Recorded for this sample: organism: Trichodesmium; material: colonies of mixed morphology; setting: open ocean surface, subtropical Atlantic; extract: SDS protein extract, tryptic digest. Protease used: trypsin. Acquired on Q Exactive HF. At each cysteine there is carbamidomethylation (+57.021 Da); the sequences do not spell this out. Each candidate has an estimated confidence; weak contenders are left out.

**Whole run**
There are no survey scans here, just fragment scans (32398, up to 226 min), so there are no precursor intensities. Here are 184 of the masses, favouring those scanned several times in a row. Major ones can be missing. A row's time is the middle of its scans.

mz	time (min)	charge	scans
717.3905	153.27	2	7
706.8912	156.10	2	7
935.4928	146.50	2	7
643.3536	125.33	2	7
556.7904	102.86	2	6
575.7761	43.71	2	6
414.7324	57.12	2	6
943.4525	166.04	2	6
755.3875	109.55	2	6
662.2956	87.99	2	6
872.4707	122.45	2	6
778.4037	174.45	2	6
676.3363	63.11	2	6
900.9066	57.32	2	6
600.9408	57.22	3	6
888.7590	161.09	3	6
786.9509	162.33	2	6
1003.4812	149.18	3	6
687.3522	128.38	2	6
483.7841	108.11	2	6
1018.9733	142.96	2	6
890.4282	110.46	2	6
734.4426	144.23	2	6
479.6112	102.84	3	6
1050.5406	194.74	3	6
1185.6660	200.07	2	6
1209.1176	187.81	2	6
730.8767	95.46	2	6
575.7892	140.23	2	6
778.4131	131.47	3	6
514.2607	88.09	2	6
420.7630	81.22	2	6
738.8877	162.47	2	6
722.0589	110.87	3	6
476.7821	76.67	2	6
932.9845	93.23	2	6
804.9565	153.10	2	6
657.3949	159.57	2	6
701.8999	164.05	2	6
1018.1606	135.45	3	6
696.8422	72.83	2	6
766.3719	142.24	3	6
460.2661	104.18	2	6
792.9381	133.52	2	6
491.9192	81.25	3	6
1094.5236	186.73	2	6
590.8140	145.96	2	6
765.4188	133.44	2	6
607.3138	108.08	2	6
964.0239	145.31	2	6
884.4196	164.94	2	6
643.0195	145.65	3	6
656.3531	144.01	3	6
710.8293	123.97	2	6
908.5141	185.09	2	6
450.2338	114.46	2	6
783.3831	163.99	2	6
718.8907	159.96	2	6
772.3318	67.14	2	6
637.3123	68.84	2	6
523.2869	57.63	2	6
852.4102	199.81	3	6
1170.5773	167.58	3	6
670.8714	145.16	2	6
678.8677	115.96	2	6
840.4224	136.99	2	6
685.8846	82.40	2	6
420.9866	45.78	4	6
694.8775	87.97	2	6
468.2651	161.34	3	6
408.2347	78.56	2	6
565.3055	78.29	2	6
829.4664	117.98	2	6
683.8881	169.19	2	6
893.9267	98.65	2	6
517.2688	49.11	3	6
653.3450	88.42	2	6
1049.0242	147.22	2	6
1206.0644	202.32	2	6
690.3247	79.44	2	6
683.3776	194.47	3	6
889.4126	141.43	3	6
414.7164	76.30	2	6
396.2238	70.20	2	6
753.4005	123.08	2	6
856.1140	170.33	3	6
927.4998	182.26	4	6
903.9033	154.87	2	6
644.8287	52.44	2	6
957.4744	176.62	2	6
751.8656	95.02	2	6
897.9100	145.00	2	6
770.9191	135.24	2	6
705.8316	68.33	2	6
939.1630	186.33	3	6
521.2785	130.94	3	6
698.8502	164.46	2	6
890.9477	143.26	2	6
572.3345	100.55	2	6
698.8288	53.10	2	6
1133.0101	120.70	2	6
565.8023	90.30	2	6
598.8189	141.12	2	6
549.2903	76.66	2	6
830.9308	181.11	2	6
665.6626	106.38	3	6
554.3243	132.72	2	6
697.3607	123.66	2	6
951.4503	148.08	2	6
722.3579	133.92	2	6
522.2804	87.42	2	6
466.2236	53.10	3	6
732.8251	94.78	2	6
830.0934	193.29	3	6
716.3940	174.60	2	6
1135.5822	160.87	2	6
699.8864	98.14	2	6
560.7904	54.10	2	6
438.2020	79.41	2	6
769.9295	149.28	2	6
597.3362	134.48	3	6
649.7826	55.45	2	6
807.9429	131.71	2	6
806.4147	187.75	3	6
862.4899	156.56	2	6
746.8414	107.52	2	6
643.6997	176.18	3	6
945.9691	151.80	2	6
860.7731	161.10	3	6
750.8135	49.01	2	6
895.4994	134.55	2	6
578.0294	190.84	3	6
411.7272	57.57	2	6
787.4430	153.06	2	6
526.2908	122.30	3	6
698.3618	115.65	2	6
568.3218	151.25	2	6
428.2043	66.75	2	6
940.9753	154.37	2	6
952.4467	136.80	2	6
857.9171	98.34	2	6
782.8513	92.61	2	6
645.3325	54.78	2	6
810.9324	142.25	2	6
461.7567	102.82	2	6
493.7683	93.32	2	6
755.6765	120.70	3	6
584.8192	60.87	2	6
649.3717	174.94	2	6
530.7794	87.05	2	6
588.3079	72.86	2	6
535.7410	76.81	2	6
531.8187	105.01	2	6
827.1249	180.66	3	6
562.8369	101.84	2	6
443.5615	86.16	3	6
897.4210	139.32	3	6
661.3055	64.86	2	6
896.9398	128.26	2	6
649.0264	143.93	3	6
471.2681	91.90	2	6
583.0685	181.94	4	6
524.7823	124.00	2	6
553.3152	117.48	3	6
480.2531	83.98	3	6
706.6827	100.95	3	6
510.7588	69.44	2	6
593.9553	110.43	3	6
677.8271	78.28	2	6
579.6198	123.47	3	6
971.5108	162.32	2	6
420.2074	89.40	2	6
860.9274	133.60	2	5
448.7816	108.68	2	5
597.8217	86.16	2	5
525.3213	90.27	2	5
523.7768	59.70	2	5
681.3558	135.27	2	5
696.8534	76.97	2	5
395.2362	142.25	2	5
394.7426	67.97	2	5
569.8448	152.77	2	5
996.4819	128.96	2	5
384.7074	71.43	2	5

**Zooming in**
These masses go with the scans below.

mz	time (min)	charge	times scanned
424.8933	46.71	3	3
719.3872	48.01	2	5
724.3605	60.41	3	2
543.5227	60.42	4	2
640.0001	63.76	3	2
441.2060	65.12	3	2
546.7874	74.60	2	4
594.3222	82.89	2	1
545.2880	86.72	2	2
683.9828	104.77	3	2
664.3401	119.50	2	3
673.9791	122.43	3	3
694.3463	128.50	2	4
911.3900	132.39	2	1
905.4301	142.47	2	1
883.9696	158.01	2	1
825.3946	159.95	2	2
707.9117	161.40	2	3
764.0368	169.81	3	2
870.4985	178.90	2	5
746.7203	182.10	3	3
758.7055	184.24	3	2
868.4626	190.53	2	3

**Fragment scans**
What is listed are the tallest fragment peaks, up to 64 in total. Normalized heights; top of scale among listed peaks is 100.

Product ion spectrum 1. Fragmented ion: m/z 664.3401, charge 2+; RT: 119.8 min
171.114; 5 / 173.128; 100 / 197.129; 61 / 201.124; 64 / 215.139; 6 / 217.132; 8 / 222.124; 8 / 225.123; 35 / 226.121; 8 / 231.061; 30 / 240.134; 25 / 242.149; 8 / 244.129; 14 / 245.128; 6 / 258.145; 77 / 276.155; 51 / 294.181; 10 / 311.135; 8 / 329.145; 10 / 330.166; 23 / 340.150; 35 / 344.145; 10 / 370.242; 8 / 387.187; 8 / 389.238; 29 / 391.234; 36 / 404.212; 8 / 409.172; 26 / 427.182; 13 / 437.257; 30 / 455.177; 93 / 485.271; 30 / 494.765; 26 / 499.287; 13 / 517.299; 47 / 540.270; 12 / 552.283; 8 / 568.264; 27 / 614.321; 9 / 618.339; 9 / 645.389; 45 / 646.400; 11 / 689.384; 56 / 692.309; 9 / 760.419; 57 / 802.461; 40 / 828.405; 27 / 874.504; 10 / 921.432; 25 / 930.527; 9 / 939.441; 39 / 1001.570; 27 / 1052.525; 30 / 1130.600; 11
Match: [-17.0265]-QLDDLDKQIEK
Certainty: high, 99%
Other candidates: none in contention
Marked peaks: 197.129 a(2), 225.123 b(2), 231.061 internal DD, 242.149 internal QI, 244.129 internal DK, 258.145 y(2)-H2O, 276.155 y(2), 340.150 b(3), 344.145 internal LDD, 370.242 internal KQI, 389.238 y(3), 427.182 a(4), 437.257 y(7)^2, 455.177 b(4), 485.271 internal LDKQ, 494.765 y(8)^2, 499.287 y(4)-H2O, 517.299 y(4), 540.270 a(5), 552.283 y(9)^2, 568.264 b(5), 645.389 y(5), 760.419 y(6), 921.432 b(8)-H2O, 939.441 b(8), 1052.525 b(9)

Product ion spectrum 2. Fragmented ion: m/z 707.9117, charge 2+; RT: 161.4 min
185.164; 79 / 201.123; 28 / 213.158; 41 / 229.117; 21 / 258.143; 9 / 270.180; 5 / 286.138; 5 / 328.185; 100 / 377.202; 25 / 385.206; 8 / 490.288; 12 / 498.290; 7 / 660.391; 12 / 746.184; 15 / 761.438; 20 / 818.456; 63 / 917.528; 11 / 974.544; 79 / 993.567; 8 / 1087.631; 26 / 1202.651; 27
Match: VLDIGVGTGLLTEK
Certainty: high, 99%
Other candidates: none in contention
Marked peaks: 185.164 a(2), 201.123 internal LD-CO, 213.158 b(2), 229.117 internal LD, 258.143 y(2)-H2O, 270.180 internal IGV, 286.138 internal DIG, 328.185 b(3), 377.202 y(3), 385.206 internal DIGV, 490.288 y(4), 498.290 b(5), 660.391 y(6), 761.438 y(7), 818.456 y(8), 917.528 y(9), 974.544 y(10), 1087.631 y(11), 1202.651 y(12)

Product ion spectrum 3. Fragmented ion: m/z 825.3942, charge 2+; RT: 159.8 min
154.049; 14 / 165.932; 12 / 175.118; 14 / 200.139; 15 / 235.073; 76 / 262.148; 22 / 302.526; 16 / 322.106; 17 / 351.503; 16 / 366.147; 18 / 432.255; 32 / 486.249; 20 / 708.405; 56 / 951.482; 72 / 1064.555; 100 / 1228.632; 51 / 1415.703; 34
Match: SM[+15.9949]STYIQDYLGLSR
Certainty: high, 99%
Other candidates: none in contention
Marked peaks: 175.118 y(1), 235.073 b(2), 262.148 y(2), 322.106 b(3), 432.255 y(4), 708.405 y(6), 951.482 y(8), 1064.555 y(9), 1415.703 y(12)

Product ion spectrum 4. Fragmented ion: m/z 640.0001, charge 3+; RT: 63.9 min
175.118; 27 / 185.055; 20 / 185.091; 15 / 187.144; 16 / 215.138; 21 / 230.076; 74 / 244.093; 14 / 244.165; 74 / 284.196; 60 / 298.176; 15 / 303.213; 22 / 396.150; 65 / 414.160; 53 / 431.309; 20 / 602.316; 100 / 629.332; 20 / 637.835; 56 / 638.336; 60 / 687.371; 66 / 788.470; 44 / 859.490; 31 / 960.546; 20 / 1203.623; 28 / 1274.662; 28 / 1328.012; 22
Match: no peptide assigned

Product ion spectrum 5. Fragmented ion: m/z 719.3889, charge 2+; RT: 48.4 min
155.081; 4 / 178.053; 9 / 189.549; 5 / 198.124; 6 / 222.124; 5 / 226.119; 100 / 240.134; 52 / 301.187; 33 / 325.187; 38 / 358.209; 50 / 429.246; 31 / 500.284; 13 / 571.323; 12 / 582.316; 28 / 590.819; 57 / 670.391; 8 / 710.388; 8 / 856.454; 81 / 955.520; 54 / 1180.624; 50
Match: EKPQVGEVAAAGPGK
Certainty: high, 99%
Other candidates: none in contention
Marked peaks: 155.081 internal GP, 198.124 internal PQ-CO, 226.119 internal PQ, 240.134 b(2)-H2O, 301.187 y(3), 325.187 internal PQV, 358.209 y(4), 429.246 y(5), 500.284 y(6), 571.323 y(7), 590.819 y(13)^2, 670.391 y(8), 710.388 prec-H2O^2, 856.454 y(10), 955.520 y(11), 1180.624 y(13)

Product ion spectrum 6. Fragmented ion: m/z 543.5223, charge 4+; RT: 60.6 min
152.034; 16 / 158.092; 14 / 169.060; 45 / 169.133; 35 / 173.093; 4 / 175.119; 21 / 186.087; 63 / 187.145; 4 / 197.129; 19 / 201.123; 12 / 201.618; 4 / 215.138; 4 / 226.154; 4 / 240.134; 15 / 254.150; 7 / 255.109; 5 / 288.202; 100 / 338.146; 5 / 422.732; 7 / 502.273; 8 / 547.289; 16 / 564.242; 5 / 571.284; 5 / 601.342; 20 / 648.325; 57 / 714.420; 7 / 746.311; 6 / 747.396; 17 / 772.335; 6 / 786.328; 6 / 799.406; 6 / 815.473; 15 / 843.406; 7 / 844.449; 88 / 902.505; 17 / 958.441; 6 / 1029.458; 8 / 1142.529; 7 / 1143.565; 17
Match: GQLDDSRPSNEKPVTGSDLR
Certainty: fairly high, 90%
Other candidates: none in contention
Marked peaks: 158.092 a(2), 169.060 b(2)-NH3, 169.133 internal PV-CO, 175.119 y(1), 186.087 b(2), 197.129 internal PV, 201.123 internal VT, 226.154 internal KP, 288.202 y(2), 422.732 y(8)^2, 547.289 y(5), 648.325 y(6), 747.396 y(7), 844.449 y(8)

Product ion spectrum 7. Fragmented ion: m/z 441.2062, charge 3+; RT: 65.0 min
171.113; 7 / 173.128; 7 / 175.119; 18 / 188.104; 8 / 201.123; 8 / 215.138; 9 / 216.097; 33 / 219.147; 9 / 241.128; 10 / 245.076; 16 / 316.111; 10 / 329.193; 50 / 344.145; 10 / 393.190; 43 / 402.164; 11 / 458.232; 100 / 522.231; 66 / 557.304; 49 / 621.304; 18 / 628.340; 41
Match: NTADEVAVEAM[+15.9949]R
Certainty: high, 99%
Other candidates: none in contention
Marked peaks: 175.119 y(1), 188.104 a(2), 216.097 b(2), 316.111 internal ADE, 329.193 y(3)-CH4SO, 344.145 internal DEV, 393.190 y(3), 402.164 b(4), 458.232 y(4)-CH4SO, 522.231 y(4), 557.304 y(5)-CH4SO, 621.304 y(5), 628.340 y(6)-CH4SO

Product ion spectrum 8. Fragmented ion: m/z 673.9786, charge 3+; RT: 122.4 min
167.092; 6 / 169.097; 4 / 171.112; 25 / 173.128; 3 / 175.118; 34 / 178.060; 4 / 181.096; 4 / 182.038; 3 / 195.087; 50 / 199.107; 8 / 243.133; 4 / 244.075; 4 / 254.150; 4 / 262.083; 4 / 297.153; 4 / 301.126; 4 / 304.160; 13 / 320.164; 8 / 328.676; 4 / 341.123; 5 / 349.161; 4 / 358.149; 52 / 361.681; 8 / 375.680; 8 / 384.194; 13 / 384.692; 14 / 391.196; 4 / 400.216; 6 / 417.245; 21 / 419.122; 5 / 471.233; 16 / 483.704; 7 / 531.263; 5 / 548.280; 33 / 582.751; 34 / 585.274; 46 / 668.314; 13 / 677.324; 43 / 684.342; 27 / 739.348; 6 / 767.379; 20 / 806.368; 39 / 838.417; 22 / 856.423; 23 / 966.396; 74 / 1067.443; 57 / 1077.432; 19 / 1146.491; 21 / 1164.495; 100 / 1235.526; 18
Match: GHYLNVTAPTCEEMLER
Certainty: high, 99%
Other candidates: none in contention
Marked peaks: 167.092 a(2), 169.097 internal AP, 171.112 internal PT-CO, 175.118 y(1), 181.096 internal PT-H2O, 195.087 b(2), 199.107 internal PT, 243.133 internal LE, 244.075 internal TC-H2O, 262.083 internal TC, 301.126 internal HY, 304.160 y(2), 358.149 b(3), 384.194 b(7)-H2O^2, 391.196 internal YLN, 400.216 y(3)-NH3, 417.245 y(3), 419.122 internal CEE, 471.233 b(4), 483.704 y(7)^2, 548.280 y(4), 582.751 y(9)^2, 585.274 b(5), 677.324 y(5), 684.342 b(6), 767.379 b(7)-H2O, 806.368 y(6), 838.417 b(8)-H2O, 856.423 b(8), 966.396 y(7), 1067.443 y(8), 1146.491 y(9)-H2O, 1164.495 y(9), 1235.526 y(10)

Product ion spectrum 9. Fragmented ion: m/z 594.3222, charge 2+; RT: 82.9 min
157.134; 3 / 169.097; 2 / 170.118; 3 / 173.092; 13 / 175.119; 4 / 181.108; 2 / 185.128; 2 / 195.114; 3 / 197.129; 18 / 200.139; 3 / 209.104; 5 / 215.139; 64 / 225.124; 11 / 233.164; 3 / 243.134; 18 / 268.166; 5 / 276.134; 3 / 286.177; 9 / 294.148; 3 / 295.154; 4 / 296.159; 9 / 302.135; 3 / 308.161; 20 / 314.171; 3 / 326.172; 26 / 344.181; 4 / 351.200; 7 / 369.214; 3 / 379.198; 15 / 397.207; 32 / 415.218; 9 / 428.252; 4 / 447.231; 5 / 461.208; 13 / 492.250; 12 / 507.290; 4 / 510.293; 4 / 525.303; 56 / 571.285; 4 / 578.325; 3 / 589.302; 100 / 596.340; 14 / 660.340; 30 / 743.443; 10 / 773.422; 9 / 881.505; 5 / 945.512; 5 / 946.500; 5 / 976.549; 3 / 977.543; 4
Match: EITALAPPTM[+15.9949]K
Certainty: medium, 75%
Other candidates: none in contention
Marked peaks: 157.134 internal AL-CO, 169.097 internal AP, 173.092 internal TA, 185.128 internal AL, 195.114 internal PP, 215.139 a(2), 225.124 b(2)-H2O, 243.134 b(2), 268.166 internal ITA-H2O, 286.177 internal ITA, 294.148 y(2), 295.154 y(5)^2, 296.159 internal PPT, 326.172 b(3)-H2O, 344.181 b(3), 397.207 b(4)-H2O, 415.218 b(4), 428.252 y(4)-CH4SO, 492.250 y(4), 510.293 b(5)-H2O, 525.303 y(5)-CH4SO, 571.285 y(5)-H2O, 589.302 y(5), 596.340 y(6)-CH4SO, 660.340 y(6), 773.422 y(7), 881.505 y(9)-CH4SO, 945.512 y(9)

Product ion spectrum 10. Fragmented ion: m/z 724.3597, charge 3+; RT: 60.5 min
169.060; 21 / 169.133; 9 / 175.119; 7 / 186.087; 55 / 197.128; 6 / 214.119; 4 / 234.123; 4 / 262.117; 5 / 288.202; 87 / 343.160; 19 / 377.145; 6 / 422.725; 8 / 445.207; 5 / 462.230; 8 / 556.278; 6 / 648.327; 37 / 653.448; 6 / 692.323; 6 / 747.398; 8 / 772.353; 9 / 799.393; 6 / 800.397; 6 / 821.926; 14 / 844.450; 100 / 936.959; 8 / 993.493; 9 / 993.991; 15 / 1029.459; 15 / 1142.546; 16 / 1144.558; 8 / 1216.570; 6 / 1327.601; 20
The same neutral mass as scan 6, at another charge and at about the same time. The peaks in common include scan 6's b(2), y(1), y(2), y(6), y(7), y(8) and y(8)^2.
Match: GQLDDSRPSNEKPVTGSDLR
Certainty: fairly high, 90%
Other candidates: none in contention
Marked peaks: 169.060 b(2)-NH3, 169.133 internal PV-CO, 175.119 y(1), 186.087 b(2), 197.128 internal PV, 288.202 y(2), 422.725 y(8)^2, 648.327 y(6), 747.398 y(7), 772.353 b(7), 821.926 y(15)^2, 844.450 y(8), 936.959 y(17)^2, 993.493 y(18)^2, 993.991 y(18)^2 iso1

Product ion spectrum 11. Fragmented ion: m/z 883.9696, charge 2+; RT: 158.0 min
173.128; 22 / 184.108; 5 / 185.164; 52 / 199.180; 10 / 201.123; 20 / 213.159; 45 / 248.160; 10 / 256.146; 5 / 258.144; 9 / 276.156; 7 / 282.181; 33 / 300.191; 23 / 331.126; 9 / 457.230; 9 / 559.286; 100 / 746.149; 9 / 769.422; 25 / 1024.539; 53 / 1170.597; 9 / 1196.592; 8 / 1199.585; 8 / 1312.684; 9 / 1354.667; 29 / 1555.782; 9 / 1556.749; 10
Match: VISIGTGDPASPIPWEK
Certainty: high, 99%
Other candidates: none in contention
Marked peaks: 173.128 internal IS-CO, 185.164 a(2), 201.123 internal IS, 213.159 b(2), 258.144 y(2)-H2O, 276.156 y(2), 282.181 b(3)-H2O, 300.191 b(3), 331.126 internal GTGD, 559.286 y(4), 769.422 y(6), 1024.539 y(9), 1196.592 y(11), 1354.667 y(13)

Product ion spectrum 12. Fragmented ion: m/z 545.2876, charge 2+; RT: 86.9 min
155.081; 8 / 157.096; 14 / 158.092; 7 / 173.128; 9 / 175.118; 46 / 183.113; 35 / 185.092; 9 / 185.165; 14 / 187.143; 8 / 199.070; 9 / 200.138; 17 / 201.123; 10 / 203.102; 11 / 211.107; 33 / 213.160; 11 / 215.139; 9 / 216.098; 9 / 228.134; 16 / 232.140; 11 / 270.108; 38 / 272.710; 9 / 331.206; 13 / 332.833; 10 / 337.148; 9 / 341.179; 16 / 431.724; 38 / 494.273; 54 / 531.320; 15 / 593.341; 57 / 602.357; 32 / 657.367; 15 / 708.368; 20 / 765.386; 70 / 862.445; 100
Match: LNPGDVYVGR
Certainty: high, 99%
Other candidates: none in contention
Marked peaks: 155.081 internal PG, 157.096 internal VG, 158.092 y(1)-NH3, 175.118 y(1), 200.138 a(2), 211.107 b(2)-NH3, 228.134 b(2), 232.140 y(2), 270.108 internal PGD, 331.206 y(3), 431.724 y(8)^2, 494.273 y(4), 593.341 y(5), 708.368 y(6), 765.386 y(7), 862.445 y(8)

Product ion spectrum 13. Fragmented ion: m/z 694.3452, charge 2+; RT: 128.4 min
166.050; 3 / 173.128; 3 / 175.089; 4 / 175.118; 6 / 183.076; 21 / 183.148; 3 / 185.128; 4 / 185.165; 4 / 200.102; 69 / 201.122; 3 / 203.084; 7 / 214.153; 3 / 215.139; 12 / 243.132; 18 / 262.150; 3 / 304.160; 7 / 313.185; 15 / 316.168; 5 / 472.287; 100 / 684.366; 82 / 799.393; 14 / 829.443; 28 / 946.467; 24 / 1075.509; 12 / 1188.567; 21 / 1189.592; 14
Match: AQLEFDPDPISR
Certainty: high, 99%
Other candidates: none in contention
Marked peaks: 173.128 internal IS-CO, 175.118 y(1), 183.076 b(2)-NH3, 200.102 b(2), 201.122 internal IS, 215.139 internal LE-CO, 243.132 internal LE, 262.150 y(2), 313.185 b(3), 472.287 y(4), 684.366 y(6), 799.393 y(7), 946.467 y(8), 1075.509 y(9)

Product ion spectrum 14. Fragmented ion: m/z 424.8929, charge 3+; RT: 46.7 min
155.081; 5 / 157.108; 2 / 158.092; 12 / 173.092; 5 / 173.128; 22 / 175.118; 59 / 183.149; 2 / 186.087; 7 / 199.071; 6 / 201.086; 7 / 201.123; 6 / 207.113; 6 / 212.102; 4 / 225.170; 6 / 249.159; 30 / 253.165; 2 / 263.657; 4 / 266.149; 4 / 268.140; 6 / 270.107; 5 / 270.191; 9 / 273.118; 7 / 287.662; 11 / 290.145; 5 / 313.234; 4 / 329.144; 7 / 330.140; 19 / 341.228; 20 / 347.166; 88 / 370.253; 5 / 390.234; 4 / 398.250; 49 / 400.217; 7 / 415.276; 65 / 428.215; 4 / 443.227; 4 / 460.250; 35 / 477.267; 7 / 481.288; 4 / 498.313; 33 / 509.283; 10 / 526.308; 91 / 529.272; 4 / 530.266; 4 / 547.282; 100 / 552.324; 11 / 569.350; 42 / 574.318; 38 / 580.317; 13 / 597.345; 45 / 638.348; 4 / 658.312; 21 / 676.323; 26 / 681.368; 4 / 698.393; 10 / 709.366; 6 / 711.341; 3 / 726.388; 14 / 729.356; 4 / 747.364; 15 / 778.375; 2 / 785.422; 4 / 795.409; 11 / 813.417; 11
Match: RLAGQAESLGDR
Certainty: high, 99%
Other candidates: none in contention
Marked peaks: 157.108 y(1)-H2O, 158.092 y(1)-NH3, 173.092 internal AE-CO, 173.128 internal SL-CO, 175.118 y(1), 186.087 internal GQ, 201.086 internal AE, 201.123 internal SL, 253.165 b(2)-NH3, 263.657 b(5)^2, 270.191 b(2), 273.118 y(2)-NH3, 290.145 y(2), 313.234 a(3), 329.144 internal QAE, 330.140 y(3)-NH3, 341.228 b(3), 347.166 y(3), 370.253 a(4), 398.250 b(4), 443.227 y(4)-NH3, 460.250 y(4), 498.313 a(5), 509.283 b(5)-NH3, 526.308 b(5), 529.272 y(5)-H2O, 547.282 y(5), 569.350 a(6), 580.317 b(6)-NH3, 597.345 b(6), 658.312 y(6)-H2O, 676.323 y(6), 698.393 a(7), 709.366 b(7)-NH3, 726.388 b(7), 729.356 y(7)-H2O, 747.364 y(7), 785.422 a(8), 795.409 b(8)-H2O, 813.417 b(8)

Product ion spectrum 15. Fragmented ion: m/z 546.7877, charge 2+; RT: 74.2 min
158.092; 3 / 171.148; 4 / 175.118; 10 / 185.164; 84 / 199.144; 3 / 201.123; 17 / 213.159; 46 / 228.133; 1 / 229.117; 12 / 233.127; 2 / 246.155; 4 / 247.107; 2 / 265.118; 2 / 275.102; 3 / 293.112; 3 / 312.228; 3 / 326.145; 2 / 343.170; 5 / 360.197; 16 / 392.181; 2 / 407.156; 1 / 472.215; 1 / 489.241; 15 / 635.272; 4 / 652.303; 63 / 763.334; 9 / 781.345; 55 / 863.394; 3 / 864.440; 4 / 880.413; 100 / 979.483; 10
Match: LVVEFENSR
Certainty: fairly high, 95%
Other candidates: none in contention
Marked peaks: 158.092 y(1)-NH3, 171.148 internal VV-CO, 175.118 y(1), 185.164 a(2), 199.144 internal VV, 201.123 internal VE-CO, 213.159 b(2), 229.117 internal VE, 312.228 b(3), 635.272 y(5)-NH3, 652.303 y(5), 763.334 y(6)-H2O, 781.345 y(6), 863.394 y(7)-NH3, 880.413 y(7), 979.483 y(8)

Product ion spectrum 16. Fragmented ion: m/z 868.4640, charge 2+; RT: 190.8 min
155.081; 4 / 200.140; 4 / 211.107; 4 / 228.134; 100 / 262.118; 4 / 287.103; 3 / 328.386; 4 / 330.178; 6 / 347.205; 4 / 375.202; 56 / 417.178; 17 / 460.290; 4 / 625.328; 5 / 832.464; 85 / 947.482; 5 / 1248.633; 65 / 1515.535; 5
Match: INFIPGFDPYIGNIR
Certainty: fairly high, 90%
Other candidates: none in contention
Marked peaks: 155.081 internal PG, 200.140 a(2), 211.107 b(2)-NH3, 228.134 b(2), 262.118 internal NF, 347.205 a(3), 375.202 b(3), 417.178 internal PGFD, 625.328 b(6)-NH3, 832.464 y(7), 947.482 y(8), 1248.633 y(11)

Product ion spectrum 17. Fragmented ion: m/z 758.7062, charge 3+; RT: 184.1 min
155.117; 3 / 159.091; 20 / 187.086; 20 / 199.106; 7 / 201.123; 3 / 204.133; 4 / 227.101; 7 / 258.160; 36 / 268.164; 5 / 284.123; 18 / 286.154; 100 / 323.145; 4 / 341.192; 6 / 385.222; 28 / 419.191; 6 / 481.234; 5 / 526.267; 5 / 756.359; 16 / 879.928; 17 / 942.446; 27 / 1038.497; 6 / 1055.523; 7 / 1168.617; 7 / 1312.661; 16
Match: VWVMPEGYGSLLWTEANHGK
Certainty: high, 99%
Other candidates: none in contention
Marked peaks: 159.091 Imm-W, 199.106 internal PE-CO, 201.123 internal SL, 204.133 y(2), 227.101 internal PE, 258.160 a(2), 284.123 internal PEG, 286.154 b(2), 323.145 internal ANH, 341.192 y(3), 385.222 b(3), 526.267 y(5), 756.359 y(7), 879.928 y(16)^2, 942.446 y(8), 1038.497 y(9)-NH3, 1055.523 y(9), 1168.617 y(10), 1312.661 y(12)

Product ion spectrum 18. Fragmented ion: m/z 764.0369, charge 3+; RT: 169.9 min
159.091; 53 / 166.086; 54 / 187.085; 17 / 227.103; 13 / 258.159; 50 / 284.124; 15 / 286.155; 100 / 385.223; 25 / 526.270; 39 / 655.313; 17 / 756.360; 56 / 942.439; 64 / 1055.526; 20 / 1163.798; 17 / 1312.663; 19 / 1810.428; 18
Against scan 17, this peptide measures about 15.99 Da heavier. Recurring here: scan 17's b(2), b(3), y(5), y(7), y(8), y(9) and y(12).
Match: VWVM[+15.9949]PEGYGSLLWTEANHGK
Certainty: fairly high, 90%
Other candidates: none in contention
Marked peaks: 159.091 Imm-W, 227.103 internal PE, 258.159 a(2), 284.124 internal PEG, 286.155 b(2), 385.223 b(3), 526.270 y(5), 655.313 y(6), 756.360 y(7), 942.439 y(8), 1055.526 y(9), 1312.663 y(12)

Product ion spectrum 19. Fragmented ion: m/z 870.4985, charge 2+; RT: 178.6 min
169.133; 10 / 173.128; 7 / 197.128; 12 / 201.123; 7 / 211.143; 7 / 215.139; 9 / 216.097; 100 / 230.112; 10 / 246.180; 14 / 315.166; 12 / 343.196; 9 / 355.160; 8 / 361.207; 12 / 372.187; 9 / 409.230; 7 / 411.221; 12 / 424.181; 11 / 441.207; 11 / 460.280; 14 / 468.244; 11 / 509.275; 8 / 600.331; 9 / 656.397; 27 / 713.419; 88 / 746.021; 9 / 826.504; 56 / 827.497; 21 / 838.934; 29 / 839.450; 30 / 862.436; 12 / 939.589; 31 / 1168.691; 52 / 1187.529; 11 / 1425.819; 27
Match: TNVGSITQIIGPVVDVK
Certainty: high, 99%
Other candidates: none in contention
Marked peaks: 169.133 internal PV-CO, 173.128 internal SI-CO, 197.128 internal PV, 201.123 internal SI, 215.139 internal IT, 216.097 b(2), 230.112 internal TQ, 246.180 y(2), 315.166 b(3), 343.196 y(3)-H2O, 355.160 b(4)-NH3, 361.207 y(3), 372.187 b(4), 411.221 internal PVVD, 441.207 b(5)-H2O, 460.280 y(4), 656.397 y(6), 713.419 y(7), 826.504 y(8), 939.589 y(9), 1168.691 y(11), 1425.819 y(14)

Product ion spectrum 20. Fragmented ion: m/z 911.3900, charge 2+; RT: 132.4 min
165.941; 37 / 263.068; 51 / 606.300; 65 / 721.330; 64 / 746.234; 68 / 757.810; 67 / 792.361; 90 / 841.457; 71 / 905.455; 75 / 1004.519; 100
Match: DM[+15.9949]QDTFYLADGNLM[+15.9949]R
Certainty: fairly high, 90%
Other candidates: none in contention
Marked peaks: 263.068 b(2), 606.300 y(5), 721.330 y(6), 792.361 y(7), 905.455 y(8), 1004.519 y(9)-CH4SO

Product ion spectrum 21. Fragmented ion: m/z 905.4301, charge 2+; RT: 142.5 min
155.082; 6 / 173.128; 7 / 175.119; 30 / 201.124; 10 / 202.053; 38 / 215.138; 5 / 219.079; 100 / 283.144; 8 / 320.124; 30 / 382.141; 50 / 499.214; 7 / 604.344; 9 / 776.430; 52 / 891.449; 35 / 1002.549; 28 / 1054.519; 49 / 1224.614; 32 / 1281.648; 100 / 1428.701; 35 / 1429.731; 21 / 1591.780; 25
Match: AM[+15.9949]YFGGLYDATTQTVR
Certainty: high, 99%
Other candidates: none in contention
Marked peaks: 155.082 b(2)-CH4SO, 173.128 internal TV-CO, 175.119 y(1), 201.124 internal TV, 219.079 b(2), 382.141 b(3), 604.344 y(5), 776.430 y(7), 891.449 y(8), 1054.519 y(9), 1224.614 y(11), 1281.648 y(12), 1428.701 y(13), 1591.780 y(14)

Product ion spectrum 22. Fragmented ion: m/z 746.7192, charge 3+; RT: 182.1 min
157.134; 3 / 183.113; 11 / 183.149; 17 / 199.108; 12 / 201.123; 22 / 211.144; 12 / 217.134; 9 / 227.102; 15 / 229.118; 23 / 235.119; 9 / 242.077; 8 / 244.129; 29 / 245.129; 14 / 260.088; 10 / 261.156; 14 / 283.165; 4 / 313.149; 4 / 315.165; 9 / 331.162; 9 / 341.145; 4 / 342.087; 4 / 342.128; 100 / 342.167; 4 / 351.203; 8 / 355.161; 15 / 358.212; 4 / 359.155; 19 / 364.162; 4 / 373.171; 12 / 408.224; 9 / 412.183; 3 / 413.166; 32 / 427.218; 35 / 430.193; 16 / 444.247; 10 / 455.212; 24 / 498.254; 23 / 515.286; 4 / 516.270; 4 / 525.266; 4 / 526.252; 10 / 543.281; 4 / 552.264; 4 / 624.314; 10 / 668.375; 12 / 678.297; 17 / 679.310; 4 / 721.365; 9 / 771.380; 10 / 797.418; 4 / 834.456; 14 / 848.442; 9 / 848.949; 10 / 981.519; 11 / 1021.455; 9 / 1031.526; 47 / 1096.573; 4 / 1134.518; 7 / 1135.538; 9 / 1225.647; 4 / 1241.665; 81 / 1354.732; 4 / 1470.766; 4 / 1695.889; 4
Match: LDSGVAPEDIPLPHEFLFNK
Certainty: high, 99%
Other candidates: none in contention
Marked peaks: 201.123 a(2), 229.118 b(2), 242.077 internal DSG-H2O, 244.129 y(2)-NH3, 260.088 internal DSG, 261.156 y(2), 315.165 internal SGVA, 342.128 internal PED, 355.161 b(4)-H2O, 359.155 internal DSGV, 364.162 internal PHE, 373.171 b(4), 408.224 y(3), 413.166 internal APED, 455.212 internal PEDI, 516.270 y(8)^2, 525.266 b(6)-H2O, 543.281 b(6), 552.264 internal PEDIP, 624.314 internal PHEFL, 668.375 y(5), 721.365 b(14)^2, 771.380 internal PHEFLF, 797.418 y(6), 848.442 y(14)^2, 848.949 y(14)^2 iso1, 1031.526 y(8), 1241.665 y(10), 1354.732 y(11), 1695.889 y(14)

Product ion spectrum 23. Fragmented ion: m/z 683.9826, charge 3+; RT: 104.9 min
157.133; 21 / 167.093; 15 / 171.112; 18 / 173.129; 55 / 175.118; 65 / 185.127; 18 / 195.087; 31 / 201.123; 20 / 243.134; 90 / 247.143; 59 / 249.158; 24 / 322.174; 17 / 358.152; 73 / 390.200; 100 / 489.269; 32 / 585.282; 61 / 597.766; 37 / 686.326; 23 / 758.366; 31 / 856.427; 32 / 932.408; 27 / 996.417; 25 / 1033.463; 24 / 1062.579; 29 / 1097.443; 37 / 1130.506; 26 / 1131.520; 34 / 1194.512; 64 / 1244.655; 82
Match: GHYLNVTAPTCE[+14.0157]EM[+15.9949]LER
Certainty: very low, 15%
Other candidates: GHYLNVTAPTCEE[+14.0157]M[+15.9949]LER (very low, 15%); GHYLNVTAPTCEEM[+15.9949]LE[+14.0157]R (very low, 15%)
The doubt is over which residue is modified.
Marked peaks (best match): 167.093 a(2), 175.118 y(1), 195.087 b(2), 358.152 b(3), 585.282 b(5), 597.766 y(9)^2, 856.427 b(8), 932.408 y(7)-CH4SO, 996.417 y(7), 1033.463 y(8)-CH4SO, 1097.443 y(8), 1130.506 y(9)-CH4SO, 1194.512 y(9)

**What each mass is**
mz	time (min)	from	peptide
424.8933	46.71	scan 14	RLAGQAESLGDR
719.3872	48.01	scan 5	EKPQVGEVAAAGPGK
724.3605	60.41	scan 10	GQLDDSRPSNEKPVTGSDLR
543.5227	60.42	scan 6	GQLDDSRPSNEKPVTGSDLR
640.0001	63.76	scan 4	no label
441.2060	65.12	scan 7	NTADEVAVEAM[+15.9949]R
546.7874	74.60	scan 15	LVVEFENSR
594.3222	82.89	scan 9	EITALAPPTM[+15.9949]K (uncertain)
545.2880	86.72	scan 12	LNPGDVYVGR
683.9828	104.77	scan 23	GHYLNVTAPTCE[+14.0157]EM[+15.9949]LER (only a guess)
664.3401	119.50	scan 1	[-17.0265]-QLDDLDKQIEK
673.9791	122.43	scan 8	GHYLNVTAPTCEEMLER
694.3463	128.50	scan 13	AQLEFDPDPISR
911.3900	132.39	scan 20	DM[+15.9949]QDTFYLADGNLM[+15.9949]R
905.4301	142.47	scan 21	AM[+15.9949]YFGGLYDATTQTVR
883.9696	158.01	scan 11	VISIGTGDPASPIPWEK
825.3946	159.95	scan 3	SM[+15.9949]STYIQDYLGLSR
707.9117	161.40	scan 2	VLDIGVGTGLLTEK
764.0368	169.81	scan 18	VWVM[+15.9949]PEGYGSLLWTEANHGK
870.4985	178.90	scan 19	TNVGSITQIIGPVVDVK
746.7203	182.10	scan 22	LDSGVAPEDIPLPHEFLFNK
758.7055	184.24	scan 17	VWVMPEGYGSLLWTEANHGK
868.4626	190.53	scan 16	INFIPGFDPYIGNIR